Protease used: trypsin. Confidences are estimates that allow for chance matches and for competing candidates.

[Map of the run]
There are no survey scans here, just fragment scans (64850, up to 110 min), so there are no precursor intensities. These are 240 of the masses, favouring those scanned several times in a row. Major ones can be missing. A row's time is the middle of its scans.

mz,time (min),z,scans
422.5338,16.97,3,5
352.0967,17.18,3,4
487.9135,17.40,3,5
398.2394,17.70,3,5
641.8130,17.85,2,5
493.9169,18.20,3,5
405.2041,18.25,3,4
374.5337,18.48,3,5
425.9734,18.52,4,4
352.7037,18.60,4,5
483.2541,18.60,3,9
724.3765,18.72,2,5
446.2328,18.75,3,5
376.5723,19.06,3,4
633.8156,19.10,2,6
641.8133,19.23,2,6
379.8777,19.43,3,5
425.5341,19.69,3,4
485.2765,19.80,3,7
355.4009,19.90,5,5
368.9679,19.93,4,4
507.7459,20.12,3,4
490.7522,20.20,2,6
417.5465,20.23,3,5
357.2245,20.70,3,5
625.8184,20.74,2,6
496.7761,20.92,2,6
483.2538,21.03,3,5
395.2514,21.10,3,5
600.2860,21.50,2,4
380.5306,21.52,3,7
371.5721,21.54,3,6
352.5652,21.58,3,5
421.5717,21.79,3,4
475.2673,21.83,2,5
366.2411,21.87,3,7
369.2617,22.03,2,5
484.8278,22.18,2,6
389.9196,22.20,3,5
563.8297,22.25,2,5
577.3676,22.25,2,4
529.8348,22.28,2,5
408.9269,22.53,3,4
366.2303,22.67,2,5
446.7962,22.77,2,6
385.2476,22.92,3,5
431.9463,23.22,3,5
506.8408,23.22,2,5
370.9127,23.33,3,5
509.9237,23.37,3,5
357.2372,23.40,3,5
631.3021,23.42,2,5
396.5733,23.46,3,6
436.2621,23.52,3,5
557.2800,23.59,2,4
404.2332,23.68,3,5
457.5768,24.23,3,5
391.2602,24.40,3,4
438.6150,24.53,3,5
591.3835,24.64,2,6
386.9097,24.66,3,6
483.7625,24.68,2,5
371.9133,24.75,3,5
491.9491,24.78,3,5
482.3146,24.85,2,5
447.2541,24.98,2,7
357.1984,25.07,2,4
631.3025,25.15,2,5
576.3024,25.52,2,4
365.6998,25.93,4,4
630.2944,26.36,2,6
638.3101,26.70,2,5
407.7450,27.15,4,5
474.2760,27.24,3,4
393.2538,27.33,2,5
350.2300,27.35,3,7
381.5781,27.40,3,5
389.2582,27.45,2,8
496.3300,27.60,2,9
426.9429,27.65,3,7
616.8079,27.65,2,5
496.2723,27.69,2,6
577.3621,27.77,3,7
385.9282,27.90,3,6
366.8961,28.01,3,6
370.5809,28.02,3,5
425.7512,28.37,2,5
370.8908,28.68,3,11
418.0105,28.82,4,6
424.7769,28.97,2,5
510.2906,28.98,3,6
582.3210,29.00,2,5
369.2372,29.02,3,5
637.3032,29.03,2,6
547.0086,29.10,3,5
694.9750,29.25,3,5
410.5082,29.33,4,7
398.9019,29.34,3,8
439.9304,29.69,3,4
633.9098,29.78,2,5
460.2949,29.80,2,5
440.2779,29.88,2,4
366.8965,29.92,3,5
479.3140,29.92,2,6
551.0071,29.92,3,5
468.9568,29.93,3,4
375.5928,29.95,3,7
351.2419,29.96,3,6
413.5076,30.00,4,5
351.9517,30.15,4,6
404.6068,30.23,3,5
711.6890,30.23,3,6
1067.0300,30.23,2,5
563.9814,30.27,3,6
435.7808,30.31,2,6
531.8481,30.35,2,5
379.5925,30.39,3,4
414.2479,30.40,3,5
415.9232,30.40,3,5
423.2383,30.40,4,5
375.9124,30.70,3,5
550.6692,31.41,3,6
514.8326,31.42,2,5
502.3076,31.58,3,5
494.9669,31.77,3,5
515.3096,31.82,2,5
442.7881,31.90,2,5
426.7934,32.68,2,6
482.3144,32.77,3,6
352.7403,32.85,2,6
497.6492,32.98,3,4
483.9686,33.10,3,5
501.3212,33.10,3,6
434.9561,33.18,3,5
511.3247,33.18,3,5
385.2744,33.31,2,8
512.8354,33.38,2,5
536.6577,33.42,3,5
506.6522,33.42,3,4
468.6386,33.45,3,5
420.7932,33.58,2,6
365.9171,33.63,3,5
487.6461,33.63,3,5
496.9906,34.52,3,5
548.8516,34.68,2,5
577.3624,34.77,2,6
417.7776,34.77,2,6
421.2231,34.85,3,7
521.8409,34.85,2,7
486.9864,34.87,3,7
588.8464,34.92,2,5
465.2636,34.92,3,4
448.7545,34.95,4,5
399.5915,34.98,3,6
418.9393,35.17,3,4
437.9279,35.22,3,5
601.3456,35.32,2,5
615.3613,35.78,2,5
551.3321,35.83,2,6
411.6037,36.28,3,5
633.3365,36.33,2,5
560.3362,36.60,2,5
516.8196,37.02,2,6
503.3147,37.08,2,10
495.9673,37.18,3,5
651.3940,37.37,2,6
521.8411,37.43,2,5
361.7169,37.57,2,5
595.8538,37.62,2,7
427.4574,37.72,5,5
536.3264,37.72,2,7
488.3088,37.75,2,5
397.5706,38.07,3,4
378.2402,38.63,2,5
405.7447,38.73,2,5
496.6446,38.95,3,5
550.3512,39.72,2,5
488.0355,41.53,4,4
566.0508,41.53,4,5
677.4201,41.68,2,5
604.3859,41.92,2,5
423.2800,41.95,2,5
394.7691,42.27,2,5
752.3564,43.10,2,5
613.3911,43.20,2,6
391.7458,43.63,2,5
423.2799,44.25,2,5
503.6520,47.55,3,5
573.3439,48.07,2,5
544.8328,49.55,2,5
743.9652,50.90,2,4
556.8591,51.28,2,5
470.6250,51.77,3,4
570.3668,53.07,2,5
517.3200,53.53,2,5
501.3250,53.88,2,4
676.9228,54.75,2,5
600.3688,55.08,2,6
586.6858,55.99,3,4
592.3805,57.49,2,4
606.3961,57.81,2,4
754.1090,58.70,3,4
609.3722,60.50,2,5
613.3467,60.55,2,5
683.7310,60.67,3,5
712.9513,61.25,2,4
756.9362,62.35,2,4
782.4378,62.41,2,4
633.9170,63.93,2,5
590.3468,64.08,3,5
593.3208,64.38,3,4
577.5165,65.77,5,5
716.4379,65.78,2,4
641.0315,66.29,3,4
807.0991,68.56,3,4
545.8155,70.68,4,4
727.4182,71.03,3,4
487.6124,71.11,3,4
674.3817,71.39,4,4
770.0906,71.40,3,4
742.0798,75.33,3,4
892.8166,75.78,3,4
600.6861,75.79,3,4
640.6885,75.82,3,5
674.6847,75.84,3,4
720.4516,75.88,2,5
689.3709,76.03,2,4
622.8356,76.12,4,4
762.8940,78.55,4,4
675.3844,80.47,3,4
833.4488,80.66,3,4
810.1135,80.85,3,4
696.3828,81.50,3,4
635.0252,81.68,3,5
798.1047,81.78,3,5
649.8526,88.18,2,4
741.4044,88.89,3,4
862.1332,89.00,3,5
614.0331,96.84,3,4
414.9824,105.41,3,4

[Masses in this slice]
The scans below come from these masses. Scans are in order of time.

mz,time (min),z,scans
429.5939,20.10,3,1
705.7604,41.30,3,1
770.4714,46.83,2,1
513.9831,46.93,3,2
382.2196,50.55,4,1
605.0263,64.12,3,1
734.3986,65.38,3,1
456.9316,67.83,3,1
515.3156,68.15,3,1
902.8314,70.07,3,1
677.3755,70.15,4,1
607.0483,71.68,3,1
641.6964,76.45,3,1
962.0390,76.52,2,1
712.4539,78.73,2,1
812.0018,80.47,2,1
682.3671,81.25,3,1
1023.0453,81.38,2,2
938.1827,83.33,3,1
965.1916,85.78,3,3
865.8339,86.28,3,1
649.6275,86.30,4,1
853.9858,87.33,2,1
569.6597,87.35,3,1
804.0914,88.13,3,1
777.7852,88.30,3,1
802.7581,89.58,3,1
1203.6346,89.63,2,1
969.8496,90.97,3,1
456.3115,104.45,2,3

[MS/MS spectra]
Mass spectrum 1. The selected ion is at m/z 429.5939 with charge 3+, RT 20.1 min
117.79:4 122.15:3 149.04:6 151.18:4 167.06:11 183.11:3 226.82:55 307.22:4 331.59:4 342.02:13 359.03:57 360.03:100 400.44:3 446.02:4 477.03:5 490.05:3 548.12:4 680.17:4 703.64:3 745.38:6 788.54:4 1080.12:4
Possible peptides: unassigned

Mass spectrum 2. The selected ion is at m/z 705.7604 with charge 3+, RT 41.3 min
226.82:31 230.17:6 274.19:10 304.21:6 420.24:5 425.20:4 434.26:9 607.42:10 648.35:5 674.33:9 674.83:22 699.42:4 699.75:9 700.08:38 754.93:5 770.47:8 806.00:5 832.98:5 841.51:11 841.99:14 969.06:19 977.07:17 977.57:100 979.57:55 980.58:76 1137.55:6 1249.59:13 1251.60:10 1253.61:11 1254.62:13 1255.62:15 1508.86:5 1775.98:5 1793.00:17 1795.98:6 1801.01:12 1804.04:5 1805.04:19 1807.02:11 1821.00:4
Possible peptides:
1. (tmtpro)-EAAGSALK(tmtpro)GDRK(tmtpro) [0.90]
Interpreted peaks: 304.21 y2++, 434.26 b1, 607.42 y2, 699.75 p-H2O+++, 700.08 p-NH3+++, 754.93 b10++, 770.47 y9++, 806.00 y10++, 832.98 b11++, 841.51 y11++, 1508.86 b10

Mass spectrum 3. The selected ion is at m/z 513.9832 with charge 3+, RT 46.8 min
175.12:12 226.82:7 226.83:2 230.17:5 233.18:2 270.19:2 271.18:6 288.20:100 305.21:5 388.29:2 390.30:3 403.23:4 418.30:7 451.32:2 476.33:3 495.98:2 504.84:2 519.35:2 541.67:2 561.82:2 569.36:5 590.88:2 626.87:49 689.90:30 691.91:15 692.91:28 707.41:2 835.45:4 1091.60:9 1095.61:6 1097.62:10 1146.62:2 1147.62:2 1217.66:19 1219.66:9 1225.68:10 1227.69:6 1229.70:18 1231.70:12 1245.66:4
Possible peptides:
1. (tmtpro)-ITK(tmtpro)GEDLR [0.99]
Interpreted peaks: 175.12 y1, 270.19 y2-H2O, 271.18 y2-NH3, 288.20 y2, 305.21 intact tag, 390.30 a1, 403.23 y3, 418.30 b1, 476.33 b3++, 504.84 b4++, 519.35 b2, 561.82 y7++, 569.36 b5++, 626.87 b6++

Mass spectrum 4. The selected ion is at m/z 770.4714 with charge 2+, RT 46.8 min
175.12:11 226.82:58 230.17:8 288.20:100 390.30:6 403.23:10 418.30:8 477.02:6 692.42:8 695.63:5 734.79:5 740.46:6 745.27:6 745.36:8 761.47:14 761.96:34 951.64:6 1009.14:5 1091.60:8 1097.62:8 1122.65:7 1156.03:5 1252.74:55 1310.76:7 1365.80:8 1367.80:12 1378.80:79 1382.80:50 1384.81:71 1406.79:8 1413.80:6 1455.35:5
Same neutral mass as scan 3, in a different charge state and at about the same time. Recurring here: scan 3's b1, y1, y2 and y3.
Possible peptides:
1. (tmtpro)-ITK(tmtpro)GEDLR [0.95]
Interpreted peaks: 175.12 y1, 288.20 y2, 390.30 a1, 403.23 y3, 418.30 b1, 761.47 p-H2O++, 761.96 p-NH3++, 951.64 b3, 1122.65 y7, 1252.74 b6

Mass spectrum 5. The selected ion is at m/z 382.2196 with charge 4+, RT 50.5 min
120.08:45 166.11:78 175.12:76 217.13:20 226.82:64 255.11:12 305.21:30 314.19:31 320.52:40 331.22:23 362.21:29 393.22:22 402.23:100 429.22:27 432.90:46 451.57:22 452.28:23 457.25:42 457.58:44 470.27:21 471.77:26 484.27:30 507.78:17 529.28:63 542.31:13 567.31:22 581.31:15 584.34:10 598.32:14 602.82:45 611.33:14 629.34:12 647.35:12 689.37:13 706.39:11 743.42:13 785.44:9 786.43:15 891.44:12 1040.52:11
Possible peptides:
1. (tmtpro)-FDRPFIDRR [0.99]
Interpreted peaks: 120.08 imm. F, 166.11 y2++, 175.12 y1, 305.21 intact tag, 314.19 y2-NH3, 320.52 y7+++, 331.22 y2, 362.21 b3++, 393.22 y6-H2O++, 402.23 y6++, 429.22 y3-NH3, 452.28 b1, 471.77 y7-NH3++, 484.27 b5++, 529.28 y8-NH3++, 542.31 y4-NH3, 567.31 b2, 598.32 b7++, 629.34 int PFIDR, 689.37 y5-NH3, 706.39 y5, 785.44 y6-H2O, 786.43 y6-NH3

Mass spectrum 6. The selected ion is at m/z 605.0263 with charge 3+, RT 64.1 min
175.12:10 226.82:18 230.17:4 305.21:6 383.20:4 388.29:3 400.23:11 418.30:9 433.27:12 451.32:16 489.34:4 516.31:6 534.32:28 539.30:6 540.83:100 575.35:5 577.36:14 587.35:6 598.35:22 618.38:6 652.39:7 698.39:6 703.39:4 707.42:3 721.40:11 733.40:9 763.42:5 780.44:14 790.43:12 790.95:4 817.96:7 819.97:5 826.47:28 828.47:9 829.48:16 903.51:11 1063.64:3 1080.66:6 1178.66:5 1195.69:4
Possible peptides:
1. (tmtpro)-LAEN(deam)GLIQIRPQR [0.99]
Interpreted peaks: 175.12 y1, 305.21 intact tag, 383.20 y3-NH3, 400.23 y3, 418.30 b1, 489.34 b2, 539.30 y4-NH3, 540.83 y9++, 598.35 y10++, 618.38 b3, 652.39 y5-NH3, 698.39 y12++, 707.42 b10++, 733.40 b4, 780.44 y6-NH3, 790.43 b5, 819.97 b12++, 903.51 b6, 1063.64 y9-NH3, 1080.66 y9, 1178.66 y10-NH3, 1195.69 y10

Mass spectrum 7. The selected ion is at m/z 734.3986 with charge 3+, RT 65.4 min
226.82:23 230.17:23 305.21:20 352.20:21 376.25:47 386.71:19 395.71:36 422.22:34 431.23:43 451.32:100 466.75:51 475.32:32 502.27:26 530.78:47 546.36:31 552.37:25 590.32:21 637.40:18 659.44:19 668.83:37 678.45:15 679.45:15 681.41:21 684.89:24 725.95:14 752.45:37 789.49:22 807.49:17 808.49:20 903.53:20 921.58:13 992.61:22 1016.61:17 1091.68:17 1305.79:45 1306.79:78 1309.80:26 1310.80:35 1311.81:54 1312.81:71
Possible peptides:
1. (tmtpro)-FGGHSAAAGFEIAETK(tmtpro) [0.99]
Interpreted peaks: 305.21 intact tag, 352.20 b4++, 386.71 b5-H2O++, 395.71 b5++, 422.22 b6-H2O++, 431.23 b6++, 451.32 y1, 466.75 b7++, 502.27 b8++, 530.78 b9++, 552.37 y2, 668.83 b11++, 681.41 y3, 752.45 y4
Further peaks fit a co-eluting peptide: (tmtpro)-AVAIENLK(tmtpro) [z=2] - 475.32 b2, 546.36 b3, 659.44 b4, 678.45 y3, 807.49 y4

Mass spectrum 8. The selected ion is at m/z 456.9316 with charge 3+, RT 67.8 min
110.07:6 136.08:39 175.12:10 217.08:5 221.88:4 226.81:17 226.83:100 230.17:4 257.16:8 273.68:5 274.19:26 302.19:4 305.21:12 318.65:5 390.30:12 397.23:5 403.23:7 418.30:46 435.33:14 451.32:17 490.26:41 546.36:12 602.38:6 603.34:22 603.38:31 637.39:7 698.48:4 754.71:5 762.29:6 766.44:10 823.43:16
Possible peptides:
1. (tmtpro)-IQGYLSEVR [0.99]
Interpreted peaks: 136.08 imm. Y, 175.12 y1, 217.08 int SE, 257.16 y2-NH3, 274.19 y2, 305.21 intact tag, 390.30 a1, 403.23 y3, 418.30 b1, 490.26 y4, 546.36 b2, 603.34 y5, 603.38 b3, 766.44 b4, 823.43 y7

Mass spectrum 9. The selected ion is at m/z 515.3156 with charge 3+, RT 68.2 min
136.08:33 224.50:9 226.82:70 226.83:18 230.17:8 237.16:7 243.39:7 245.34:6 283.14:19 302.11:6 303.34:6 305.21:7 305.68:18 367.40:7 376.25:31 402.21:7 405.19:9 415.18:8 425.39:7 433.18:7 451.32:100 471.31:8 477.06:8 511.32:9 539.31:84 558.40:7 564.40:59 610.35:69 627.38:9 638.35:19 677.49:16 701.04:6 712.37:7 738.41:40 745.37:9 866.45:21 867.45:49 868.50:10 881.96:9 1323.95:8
Possible peptides:
1. (tmtpro)-AYAQELLK(tmtpro) [0.99]
Interpreted peaks: 136.08 imm. Y, 305.21 intact tag, 376.25 b1, 451.32 y1, 511.32 a2, 539.31 b2, 564.40 y2, 610.35 b3, 677.49 y3, 738.41 b4, 867.45 b5

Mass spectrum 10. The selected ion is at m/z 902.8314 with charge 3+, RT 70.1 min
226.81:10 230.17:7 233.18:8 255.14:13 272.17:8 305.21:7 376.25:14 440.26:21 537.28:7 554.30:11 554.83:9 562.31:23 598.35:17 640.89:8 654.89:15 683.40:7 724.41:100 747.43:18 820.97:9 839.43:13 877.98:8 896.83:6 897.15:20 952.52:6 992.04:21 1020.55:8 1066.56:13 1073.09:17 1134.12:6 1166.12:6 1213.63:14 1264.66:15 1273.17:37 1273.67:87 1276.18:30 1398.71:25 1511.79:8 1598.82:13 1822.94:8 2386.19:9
Possible peptides:
1. (tmtpro)-AADNK(tmtpro)SLGQFNLDGINPAPR [0.99]
Interpreted peaks: 255.14 y2-NH3, 272.17 y2, 305.21 intact tag, 376.25 b1, 440.26 y4, 537.28 y5-NH3, 554.30 y5, 554.83 b5++, 562.31 b3, 598.35 b6++, 654.89 b7++, 683.40 b8++, 724.41 y7, 747.43 b9++, 820.97 b10++, 839.43 y8, 877.98 b11++, 896.83 p-H2O+++, 897.15 p-NH3+++, 952.52 y9, 992.04 b13++, 1020.55 b14++, 1066.56 y10, 1073.09 y17++, 1134.12 b16++, 1166.12 y19++, 1213.63 y11, 1398.71 y13, 1511.79 y14, 1598.82 y15

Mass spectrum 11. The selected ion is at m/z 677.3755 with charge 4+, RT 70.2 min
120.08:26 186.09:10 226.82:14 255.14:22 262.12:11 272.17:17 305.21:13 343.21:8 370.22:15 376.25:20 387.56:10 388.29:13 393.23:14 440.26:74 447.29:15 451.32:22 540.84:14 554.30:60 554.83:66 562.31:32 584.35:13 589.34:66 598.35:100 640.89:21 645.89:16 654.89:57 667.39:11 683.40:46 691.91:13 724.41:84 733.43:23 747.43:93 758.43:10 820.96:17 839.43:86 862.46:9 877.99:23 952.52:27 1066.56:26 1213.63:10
Same neutral mass as scan 10, at another charge and at about the same time. Shared peaks include scan 10's y2, y4, y5, y7, y8, y9, y10 and y11.
Possible peptides:
1. (tmtpro)-AADNK(tmtpro)SLGQFNLDGINPAPR [0.99]
Interpreted peaks: 120.08 imm. F, 186.09 int GQ, 255.14 y2-NH3, 262.12 int FN, 272.17 y2, 305.21 intact tag, 343.21 y3, 376.25 b1, 440.26 y4, 447.29 b2, 554.30 y5, 554.83 b5++, 562.31 b3, 589.34 b6-H2O++, 598.35 b6++, 645.89 b7-H2O++, 654.89 b7++, 667.39 y6, 683.40 b8++, 724.41 y7, 747.43 b9++, 820.96 b10++, 839.43 y8, 877.99 b11++, 952.52 y9, 1066.56 y10, 1213.63 y11

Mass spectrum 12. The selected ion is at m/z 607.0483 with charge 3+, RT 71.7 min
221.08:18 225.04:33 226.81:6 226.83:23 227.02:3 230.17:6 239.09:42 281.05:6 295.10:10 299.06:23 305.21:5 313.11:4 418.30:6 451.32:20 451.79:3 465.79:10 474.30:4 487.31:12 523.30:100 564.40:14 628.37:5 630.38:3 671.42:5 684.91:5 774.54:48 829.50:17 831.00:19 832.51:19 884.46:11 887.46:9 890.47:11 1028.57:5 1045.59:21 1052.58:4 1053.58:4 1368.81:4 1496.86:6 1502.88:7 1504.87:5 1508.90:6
Possible peptides:
1. (tmtpro)-LNRIEDPLLK(tmtpro) [0.99]
Interpreted peaks: 305.21 intact tag, 418.30 b1, 451.32 y1, 465.79 b5++, 523.30 b6++, 564.40 y2, 628.37 b8++, 671.42 b3-NH3, 684.91 b9++, 774.54 y4, 1028.57 b6-NH3, 1045.59 b6, 1368.81 b9

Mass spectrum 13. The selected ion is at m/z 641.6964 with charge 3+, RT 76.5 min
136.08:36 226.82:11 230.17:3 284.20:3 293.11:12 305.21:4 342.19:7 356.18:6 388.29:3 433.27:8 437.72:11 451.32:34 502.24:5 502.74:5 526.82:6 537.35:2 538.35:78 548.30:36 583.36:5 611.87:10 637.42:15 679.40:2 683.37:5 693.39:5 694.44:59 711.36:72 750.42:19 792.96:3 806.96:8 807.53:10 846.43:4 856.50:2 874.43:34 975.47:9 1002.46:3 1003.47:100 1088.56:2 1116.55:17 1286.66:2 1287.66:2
Possible peptides:
1. (tmtpro)-QDYYEILGVSK(tmtpro) [0.99]
Interpreted peaks: 136.08 imm. Y, 284.20 int ILG, 293.11 int YE, 305.21 intact tag, 433.27 b1, 451.32 y1, 538.35 y2, 548.30 b2, 637.42 y3, 683.37 a3, 694.44 y4, 711.36 b3, 807.53 y5, 846.43 a4, 874.43 b4, 975.47 a5, 1003.47 b5, 1088.56 a6, 1116.55 b6, 1286.66 b8, 1287.66 b8 iso1

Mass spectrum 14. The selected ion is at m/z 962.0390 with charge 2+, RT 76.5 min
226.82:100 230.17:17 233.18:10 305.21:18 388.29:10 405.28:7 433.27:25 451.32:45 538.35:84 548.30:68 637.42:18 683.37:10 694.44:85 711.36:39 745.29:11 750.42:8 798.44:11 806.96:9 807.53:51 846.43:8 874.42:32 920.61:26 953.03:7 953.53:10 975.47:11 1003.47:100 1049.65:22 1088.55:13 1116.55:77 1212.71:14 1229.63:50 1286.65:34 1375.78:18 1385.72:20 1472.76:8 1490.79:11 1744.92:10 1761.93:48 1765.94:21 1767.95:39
Same neutral mass as scan 13, in a different charge state and at about the same time. Shared peaks include that scan's b5, b6, b8, y1, y2, y3, y4 and y5.
Possible peptides:
1. (tmtpro)-QDYYEILGVSK(tmtpro) [0.99]
Interpreted peaks: 305.21 intact tag, 405.28 a1, 433.27 b1, 451.32 y1, 538.35 y2, 548.30 b2, 637.42 y3, 683.37 a3, 694.44 y4, 711.36 b3, 807.53 y5, 846.43 a4, 874.42 b4, 920.61 y6, 953.03 p-H2O++, 953.53 p-NH3++, 975.47 a5, 1003.47 b5, 1049.65 y7, 1088.55 a6, 1116.55 b6, 1212.71 y8, 1229.63 b7, 1286.65 b8, 1375.78 y9, 1385.72 b9, 1472.76 b10, 1490.79 y10

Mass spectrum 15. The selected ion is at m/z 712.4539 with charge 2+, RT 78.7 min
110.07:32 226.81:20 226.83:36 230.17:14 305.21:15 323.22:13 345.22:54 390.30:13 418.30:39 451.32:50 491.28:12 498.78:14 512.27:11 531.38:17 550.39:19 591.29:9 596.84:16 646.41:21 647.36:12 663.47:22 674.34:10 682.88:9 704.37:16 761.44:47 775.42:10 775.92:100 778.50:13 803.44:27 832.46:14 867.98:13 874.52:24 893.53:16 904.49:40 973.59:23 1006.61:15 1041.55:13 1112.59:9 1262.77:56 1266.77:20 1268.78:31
Possible peptides:
1. (tmtpro)-LIDDIVK(tmtpro) [0.98]
Interpreted peaks: 305.21 intact tag, 390.30 a1, 418.30 b1, 451.32 y1, 531.38 b2, 550.39 y2, 646.41 b3, 663.47 y3, 761.44 b4, 778.50 y4, 874.52 b5, 893.53 y5, 973.59 b6, 1006.61 y6

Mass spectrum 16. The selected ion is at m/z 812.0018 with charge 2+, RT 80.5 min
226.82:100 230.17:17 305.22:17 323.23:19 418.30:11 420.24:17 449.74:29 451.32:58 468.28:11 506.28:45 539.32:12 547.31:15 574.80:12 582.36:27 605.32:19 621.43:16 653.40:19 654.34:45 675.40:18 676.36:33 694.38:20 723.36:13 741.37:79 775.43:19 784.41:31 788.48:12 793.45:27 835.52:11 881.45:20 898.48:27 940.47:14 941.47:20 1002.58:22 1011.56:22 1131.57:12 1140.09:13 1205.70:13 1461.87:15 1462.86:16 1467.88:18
Possible peptides:
1. (tmtpro)-LGAEIVDLGK(tmtpro) [0.99]
Interpreted peaks: 305.22 intact tag, 418.30 b1, 451.32 y1, 621.43 y3, 675.40 b4, 788.48 b5, 835.52 y5, 1002.58 b7, 1205.70 y9

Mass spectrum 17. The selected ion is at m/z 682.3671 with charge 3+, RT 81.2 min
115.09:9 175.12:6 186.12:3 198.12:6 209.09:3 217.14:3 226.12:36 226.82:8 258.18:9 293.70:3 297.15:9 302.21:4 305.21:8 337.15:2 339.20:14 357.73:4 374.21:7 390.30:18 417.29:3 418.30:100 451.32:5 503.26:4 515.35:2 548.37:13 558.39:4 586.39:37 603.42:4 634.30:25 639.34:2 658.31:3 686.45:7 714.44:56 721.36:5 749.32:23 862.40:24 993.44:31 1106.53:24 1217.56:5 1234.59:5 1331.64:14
Possible peptides:
1. (tmtpro)-IPAQPQLMLDMEQAR [0.99]
Interpreted peaks: 175.12 y1, 198.12 int QP-CO, 226.12 int QP, 297.15 int PAQ, 305.21 intact tag, 339.20 int PQL, 374.21 y3, 390.30 a1, 418.30 b1, 503.26 y4, 515.35 b2, 558.39 a3, 586.39 b3, 634.30 y5, 686.45 a4, 714.44 b4, 749.32 y6, 862.40 y7, 993.44 y8, 1106.53 y9, 1217.56 y10-NH3, 1234.59 y10, 1331.64 y11

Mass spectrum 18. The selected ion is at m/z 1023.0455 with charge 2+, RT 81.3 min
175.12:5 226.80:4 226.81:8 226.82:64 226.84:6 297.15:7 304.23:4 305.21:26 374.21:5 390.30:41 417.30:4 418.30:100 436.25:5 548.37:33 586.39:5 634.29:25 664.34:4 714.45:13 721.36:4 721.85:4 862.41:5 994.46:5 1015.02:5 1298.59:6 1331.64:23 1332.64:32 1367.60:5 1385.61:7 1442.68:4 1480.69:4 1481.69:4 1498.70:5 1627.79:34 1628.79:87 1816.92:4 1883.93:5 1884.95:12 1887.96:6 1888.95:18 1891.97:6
The same neutral mass as scan 17, in a different charge state and at about the same time. Recurring here: that scan's b1, b3, b4, y1, y3, y5, y7 and y11.
Possible peptides:
1. (tmtpro)-IPAQPQLMLDMEQAR [0.99]
Interpreted peaks: 175.12 y1, 297.15 int PAQ, 305.21 intact tag, 374.21 y3, 390.30 a1, 418.30 b1, 586.39 b3, 634.29 y5, 714.45 b4, 862.41 y7, 1331.64 y11, 1332.64 y11 iso1, 1442.68 y12-NH3, 1627.79 y14

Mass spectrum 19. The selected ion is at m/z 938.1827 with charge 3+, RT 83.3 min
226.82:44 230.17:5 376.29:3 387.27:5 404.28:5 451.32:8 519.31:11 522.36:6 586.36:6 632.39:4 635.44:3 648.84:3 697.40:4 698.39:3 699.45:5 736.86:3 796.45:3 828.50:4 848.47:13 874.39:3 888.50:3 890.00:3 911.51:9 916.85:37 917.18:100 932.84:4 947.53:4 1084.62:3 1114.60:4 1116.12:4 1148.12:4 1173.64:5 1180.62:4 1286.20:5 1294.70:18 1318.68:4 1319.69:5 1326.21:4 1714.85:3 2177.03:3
Possible peptides:
1. (tmtpro)-VDLTDVQNESM(ox)K(tmtpro)ELGQLIR [0.99]
Interpreted peaks: 376.29 a1, 404.28 b1, 519.31 b2, 586.36 y5, 632.39 b3, 699.45 y6, 828.50 y7, 848.47 b5, 916.85 p-CH4SO+++, 917.18 p-CH4SO+++ iso1, 947.53 b6, 1318.68 b9, 1319.69 b9 iso1

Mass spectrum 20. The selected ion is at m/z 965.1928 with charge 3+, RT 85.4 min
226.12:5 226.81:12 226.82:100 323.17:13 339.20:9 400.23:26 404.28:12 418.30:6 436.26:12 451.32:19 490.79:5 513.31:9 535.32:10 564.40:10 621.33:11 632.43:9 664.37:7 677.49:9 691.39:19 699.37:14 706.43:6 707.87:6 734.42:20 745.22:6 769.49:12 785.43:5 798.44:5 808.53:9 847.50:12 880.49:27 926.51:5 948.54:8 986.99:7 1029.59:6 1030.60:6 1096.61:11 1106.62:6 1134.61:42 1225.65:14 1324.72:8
Possible peptides:
1. (tmtpro)-VGC(cam)IITGEPPQLVEGLQVGEIPQR [0.99]
Interpreted peaks: 226.12 int PQ, 323.17 int PPQ, 339.20 int PQL, 400.23 y3, 404.28 b1, 436.26 int PPQL, 513.31 y4, 535.32 int PPQLV, 621.33 b3, 664.37 int PPQLVE, 699.37 y6, 706.43 a4, 734.42 b4, 798.44 y7, 847.50 b5, 880.49 y16++, 926.51 y8, 948.54 b6, 1096.61 y10, 1106.62 a8, 1134.61 b8, 1225.65 y11, 1324.72 y12

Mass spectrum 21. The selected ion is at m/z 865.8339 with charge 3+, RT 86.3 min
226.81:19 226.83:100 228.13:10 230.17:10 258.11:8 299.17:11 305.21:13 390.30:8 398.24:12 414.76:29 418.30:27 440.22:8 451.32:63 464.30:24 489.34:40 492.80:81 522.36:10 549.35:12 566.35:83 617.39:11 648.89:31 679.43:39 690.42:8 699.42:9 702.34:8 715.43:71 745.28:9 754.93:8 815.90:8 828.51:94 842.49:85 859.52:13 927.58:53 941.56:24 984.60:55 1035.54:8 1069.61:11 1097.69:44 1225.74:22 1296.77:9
Possible peptides:
1. (tmtpro)-IAPEIVGLQATEQVYIDK(tmtpro) [0.99]
Interpreted peaks: 228.13 int QV, 258.11 int EQ, 299.17 int GLQ, 305.21 intact tag, 390.30 a1, 398.24 int VGLQ, 418.30 b1, 451.32 y1, 489.34 b2, 566.35 y2, 679.43 y3, 715.43 b4, 828.51 b5, 842.49 y4, 927.58 b6, 941.56 y5, 984.60 b7, 1069.61 y6, 1097.69 b8, 1225.74 b9

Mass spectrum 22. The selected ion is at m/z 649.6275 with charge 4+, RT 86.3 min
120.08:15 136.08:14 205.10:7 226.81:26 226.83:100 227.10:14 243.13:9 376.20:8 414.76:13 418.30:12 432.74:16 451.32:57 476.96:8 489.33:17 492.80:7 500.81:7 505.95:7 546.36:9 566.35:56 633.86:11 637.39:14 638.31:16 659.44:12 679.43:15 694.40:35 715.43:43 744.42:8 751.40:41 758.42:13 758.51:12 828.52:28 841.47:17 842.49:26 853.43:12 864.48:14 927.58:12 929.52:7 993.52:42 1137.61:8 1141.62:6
The same neutral mass as scan 21, in a different charge state and at about the same time. The peaks in common include scan 21's b2, b4, b5, b6, y1, y2, y3 and y4.
Possible peptides:
1. (tmtpro)-IAPEIVGLQATEQVYIDK(tmtpro) [0.99]
Interpreted peaks: 136.08 imm. Y, 418.30 b1, 451.32 y1, 489.33 b2, 566.35 y2, 679.43 y3, 715.43 b4, 828.52 b5, 842.49 y4, 927.58 b6

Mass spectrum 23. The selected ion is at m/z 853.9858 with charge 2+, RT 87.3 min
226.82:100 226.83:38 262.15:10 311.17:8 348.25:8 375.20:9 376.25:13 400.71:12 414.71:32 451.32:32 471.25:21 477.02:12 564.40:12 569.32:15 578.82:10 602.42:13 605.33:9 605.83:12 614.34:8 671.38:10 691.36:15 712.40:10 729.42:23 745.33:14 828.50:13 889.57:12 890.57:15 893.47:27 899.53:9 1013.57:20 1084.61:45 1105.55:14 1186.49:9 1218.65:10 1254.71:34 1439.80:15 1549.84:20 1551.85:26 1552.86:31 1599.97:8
Possible peptides:
1. (tmtpro)-ALLPDFEIIESR [0.90]
Interpreted peaks: 262.15 y2, 348.25 a1, 376.25 b1, 602.42 b3, 893.47 y7, 1105.55 y9

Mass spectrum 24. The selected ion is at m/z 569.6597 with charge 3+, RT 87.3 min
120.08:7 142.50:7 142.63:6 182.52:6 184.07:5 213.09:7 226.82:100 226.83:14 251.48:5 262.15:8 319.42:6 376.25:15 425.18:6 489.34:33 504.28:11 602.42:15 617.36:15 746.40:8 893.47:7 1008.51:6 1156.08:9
The same neutral mass as scan 23, at another charge and at about the same time. Recurring here: that scan's b1, b3, y2 and y7.
Possible peptides:
1. (tmtpro)-ALLPDFEIIESR [0.99]
Interpreted peaks: 120.08 imm. F, 213.09 int PD, 262.15 y2, 376.25 b1, 489.34 b2, 504.28 y4, 602.42 b3, 617.36 y5, 746.40 y6, 893.47 y7, 1008.51 y8

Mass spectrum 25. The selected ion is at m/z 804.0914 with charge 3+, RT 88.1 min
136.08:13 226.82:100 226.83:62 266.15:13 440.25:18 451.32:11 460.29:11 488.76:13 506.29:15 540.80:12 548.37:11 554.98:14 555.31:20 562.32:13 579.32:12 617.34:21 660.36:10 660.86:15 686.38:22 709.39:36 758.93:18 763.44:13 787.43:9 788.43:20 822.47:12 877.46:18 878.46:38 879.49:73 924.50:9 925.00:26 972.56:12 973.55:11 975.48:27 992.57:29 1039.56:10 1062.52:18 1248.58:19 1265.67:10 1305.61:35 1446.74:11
Possible peptides:
1. (tmtpro)-EQFLGLIGGESPAW(kyn)EEALR [0.80]
2. anything else [0.20]
Interpreted peaks: 562.32 b2, 709.39 b3, 822.47 b4, 879.49 b5, 975.48 y8, 992.57 b6, 1062.52 y9, 1248.58 y11, 1305.61 y12

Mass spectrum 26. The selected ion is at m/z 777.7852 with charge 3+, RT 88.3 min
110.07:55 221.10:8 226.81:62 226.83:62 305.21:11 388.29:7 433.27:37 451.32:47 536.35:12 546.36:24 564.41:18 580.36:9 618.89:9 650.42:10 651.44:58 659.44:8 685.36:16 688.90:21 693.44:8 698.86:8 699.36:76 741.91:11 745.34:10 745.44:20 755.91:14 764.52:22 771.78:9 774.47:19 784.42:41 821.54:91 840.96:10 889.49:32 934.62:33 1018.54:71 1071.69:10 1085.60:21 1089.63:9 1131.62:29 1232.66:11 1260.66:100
Possible peptides:
1. (tmtpro)-QILDDELEHLGISLK(tmtpro) [0.99]
Interpreted peaks: 110.07 imm. H, 305.21 intact tag, 433.27 b1, 451.32 y1, 536.35 y7++, 546.36 b2, 564.41 y2, 651.44 y3, 659.44 b3, 699.36 b9++, 755.91 b10++, 764.52 y4, 771.78 p-H2O+++, 774.47 b4, 784.42 b11++, 821.54 y5, 840.96 b12++, 889.49 b5, 934.62 y6, 1018.54 b6, 1071.69 y7, 1131.62 b7, 1260.66 b8

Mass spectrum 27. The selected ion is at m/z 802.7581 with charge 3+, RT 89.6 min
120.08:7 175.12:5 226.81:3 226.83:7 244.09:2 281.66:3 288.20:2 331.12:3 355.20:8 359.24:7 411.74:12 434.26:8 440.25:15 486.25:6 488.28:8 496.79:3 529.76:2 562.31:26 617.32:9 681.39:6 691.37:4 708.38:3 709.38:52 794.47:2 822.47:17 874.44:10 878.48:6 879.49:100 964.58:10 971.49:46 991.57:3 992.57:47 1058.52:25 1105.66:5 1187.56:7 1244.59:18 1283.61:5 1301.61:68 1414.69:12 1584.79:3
Possible peptides:
1. (tmtpro)-EQFLGLIGGESPAWEEALR [0.99]
Interpreted peaks: 120.08 imm. F, 175.12 y1, 244.09 int GGE, 288.20 y2, 331.12 int GGES, 359.24 y3, 434.26 b1, 486.25 y8++, 488.28 y4, 529.76 y9++, 562.31 b2, 617.32 y5, 681.39 a3, 691.37 b3-H2O, 709.38 b3, 794.47 a4, 822.47 b4, 874.44 y7, 879.49 b5, 964.58 a6, 971.49 y8, 992.57 b6, 1058.52 y9, 1105.66 b7, 1187.56 y10, 1244.59 y11, 1283.61 y12-H2O, 1301.61 y12, 1414.69 y13, 1584.79 y15

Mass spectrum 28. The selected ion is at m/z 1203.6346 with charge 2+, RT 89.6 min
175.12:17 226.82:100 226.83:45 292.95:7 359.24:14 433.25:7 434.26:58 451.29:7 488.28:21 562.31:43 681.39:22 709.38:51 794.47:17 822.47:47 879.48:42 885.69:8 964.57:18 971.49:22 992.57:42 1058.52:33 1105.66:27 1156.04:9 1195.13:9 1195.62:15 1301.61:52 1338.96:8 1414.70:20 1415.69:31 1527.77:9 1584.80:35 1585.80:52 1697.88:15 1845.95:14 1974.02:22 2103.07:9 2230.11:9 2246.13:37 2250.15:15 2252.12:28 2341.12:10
Same neutral mass as scan 27, at another charge and at about the same time. The peaks in common include scan 27's y1, y3, y4, y8, y9, y12, y13 and y15.
Possible peptides:
1. (tmtpro)-EQFLGLIGGESPAWEEALR [0.99]
Interpreted peaks: 175.12 y1, 359.24 y3, 434.26 b1, 488.28 y4, 562.31 b2, 681.39 a3, 709.38 b3, 794.47 a4, 822.47 b4, 879.48 b5, 964.57 a6, 971.49 y8, 992.57 b6, 1058.52 y9, 1105.66 b7, 1195.13 p-NH3++, 1195.62 p-NH3++ iso1, 1301.61 y12, 1414.70 y13, 1415.69 y13 iso1, 1527.77 y14, 1584.80 y15, 1585.80 y15 iso1, 1697.88 y16

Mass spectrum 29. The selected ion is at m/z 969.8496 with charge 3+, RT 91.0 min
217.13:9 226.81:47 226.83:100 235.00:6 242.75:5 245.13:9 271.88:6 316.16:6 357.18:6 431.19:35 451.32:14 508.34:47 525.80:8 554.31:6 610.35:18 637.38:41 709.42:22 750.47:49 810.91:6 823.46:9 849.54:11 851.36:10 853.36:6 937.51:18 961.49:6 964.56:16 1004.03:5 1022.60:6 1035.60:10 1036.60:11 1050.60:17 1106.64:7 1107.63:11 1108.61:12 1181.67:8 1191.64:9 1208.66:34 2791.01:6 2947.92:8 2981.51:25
Possible peptides:
1. (tmtpro)-TGFVGGNLGTPFADYAADVIEGK(tmtpro) [0.65]
2. (tmtpro)-TGFVGGNLGTPFADYAADVLEGK(tmtpro) [0.35]
Interpreted peaks for the first candidate: 217.13 int PF-CO, 245.13 int PF, 316.16 int PFA, 357.18 int AADV, 431.19 int PFAD, 451.32 y1, 508.34 y2, 610.35 b3, 637.38 y3, 709.42 b4, 750.47 y4, 823.46 b6, 849.54 y5, 937.51 b7, 964.56 y6, 1022.60 a8, 1035.60 y7, 1036.60 y7 iso1, 1050.60 b8, 1106.64 y8, 1191.64 b10-NH3, 1208.66 b10

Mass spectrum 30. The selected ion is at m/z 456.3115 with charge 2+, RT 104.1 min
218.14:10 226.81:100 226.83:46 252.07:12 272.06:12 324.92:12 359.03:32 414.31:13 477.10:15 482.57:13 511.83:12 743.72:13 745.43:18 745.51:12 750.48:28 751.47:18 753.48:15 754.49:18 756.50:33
Possible peptides: unassigned

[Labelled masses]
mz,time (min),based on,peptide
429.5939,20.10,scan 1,not assigned
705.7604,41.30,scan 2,(tmtpro)-EAAGSALK(tmtpro)GDRK(tmtpro)
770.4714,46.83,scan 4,(tmtpro)-ITK(tmtpro)GEDLR
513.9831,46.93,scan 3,(tmtpro)-ITK(tmtpro)GEDLR
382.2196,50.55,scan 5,(tmtpro)-FDRPFIDRR
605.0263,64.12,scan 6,(tmtpro)-LAEN(deam)GLIQIRPQR
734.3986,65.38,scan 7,(tmtpro)-FGGHSAAAGFEIAETK(tmtpro)
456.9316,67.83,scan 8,(tmtpro)-IQGYLSEVR
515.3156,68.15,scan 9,(tmtpro)-AYAQELLK(tmtpro)
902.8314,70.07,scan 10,(tmtpro)-AADNK(tmtpro)SLGQFNLDGINPAPR
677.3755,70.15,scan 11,(tmtpro)-AADNK(tmtpro)SLGQFNLDGINPAPR
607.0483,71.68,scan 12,(tmtpro)-LNRIEDPLLK(tmtpro)
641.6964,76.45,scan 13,(tmtpro)-QDYYEILGVSK(tmtpro)
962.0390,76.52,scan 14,(tmtpro)-QDYYEILGVSK(tmtpro)
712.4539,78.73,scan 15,(tmtpro)-LIDDIVK(tmtpro)
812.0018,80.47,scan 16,(tmtpro)-LGAEIVDLGK(tmtpro)
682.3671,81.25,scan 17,(tmtpro)-IPAQPQLMLDMEQAR
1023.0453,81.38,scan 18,(tmtpro)-IPAQPQLMLDMEQAR
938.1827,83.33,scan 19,(tmtpro)-VDLTDVQNESM(ox)K(tmtpro)ELGQLIR
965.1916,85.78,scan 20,(tmtpro)-VGC(cam)IITGEPPQLVEGLQVGEIPQR
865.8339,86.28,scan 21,(tmtpro)-IAPEIVGLQATEQVYIDK(tmtpro)
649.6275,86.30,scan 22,(tmtpro)-IAPEIVGLQATEQVYIDK(tmtpro)
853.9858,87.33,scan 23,(tmtpro)-ALLPDFEIIESR
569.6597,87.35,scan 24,(tmtpro)-ALLPDFEIIESR
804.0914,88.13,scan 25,(tmtpro)-EQFLGLIGGESPAW(kyn)EEALR (uncertain)
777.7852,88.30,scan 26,(tmtpro)-QILDDELEHLGISLK(tmtpro)
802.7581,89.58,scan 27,(tmtpro)-EQFLGLIGGESPAWEEALR
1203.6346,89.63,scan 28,(tmtpro)-EQFLGLIGGESPAWEEALR
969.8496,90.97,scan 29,(tmtpro)-TGFVGGNLGTPFADYAADVIEGK(tmtpro) (I or L uncertain)
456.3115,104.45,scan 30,not assigned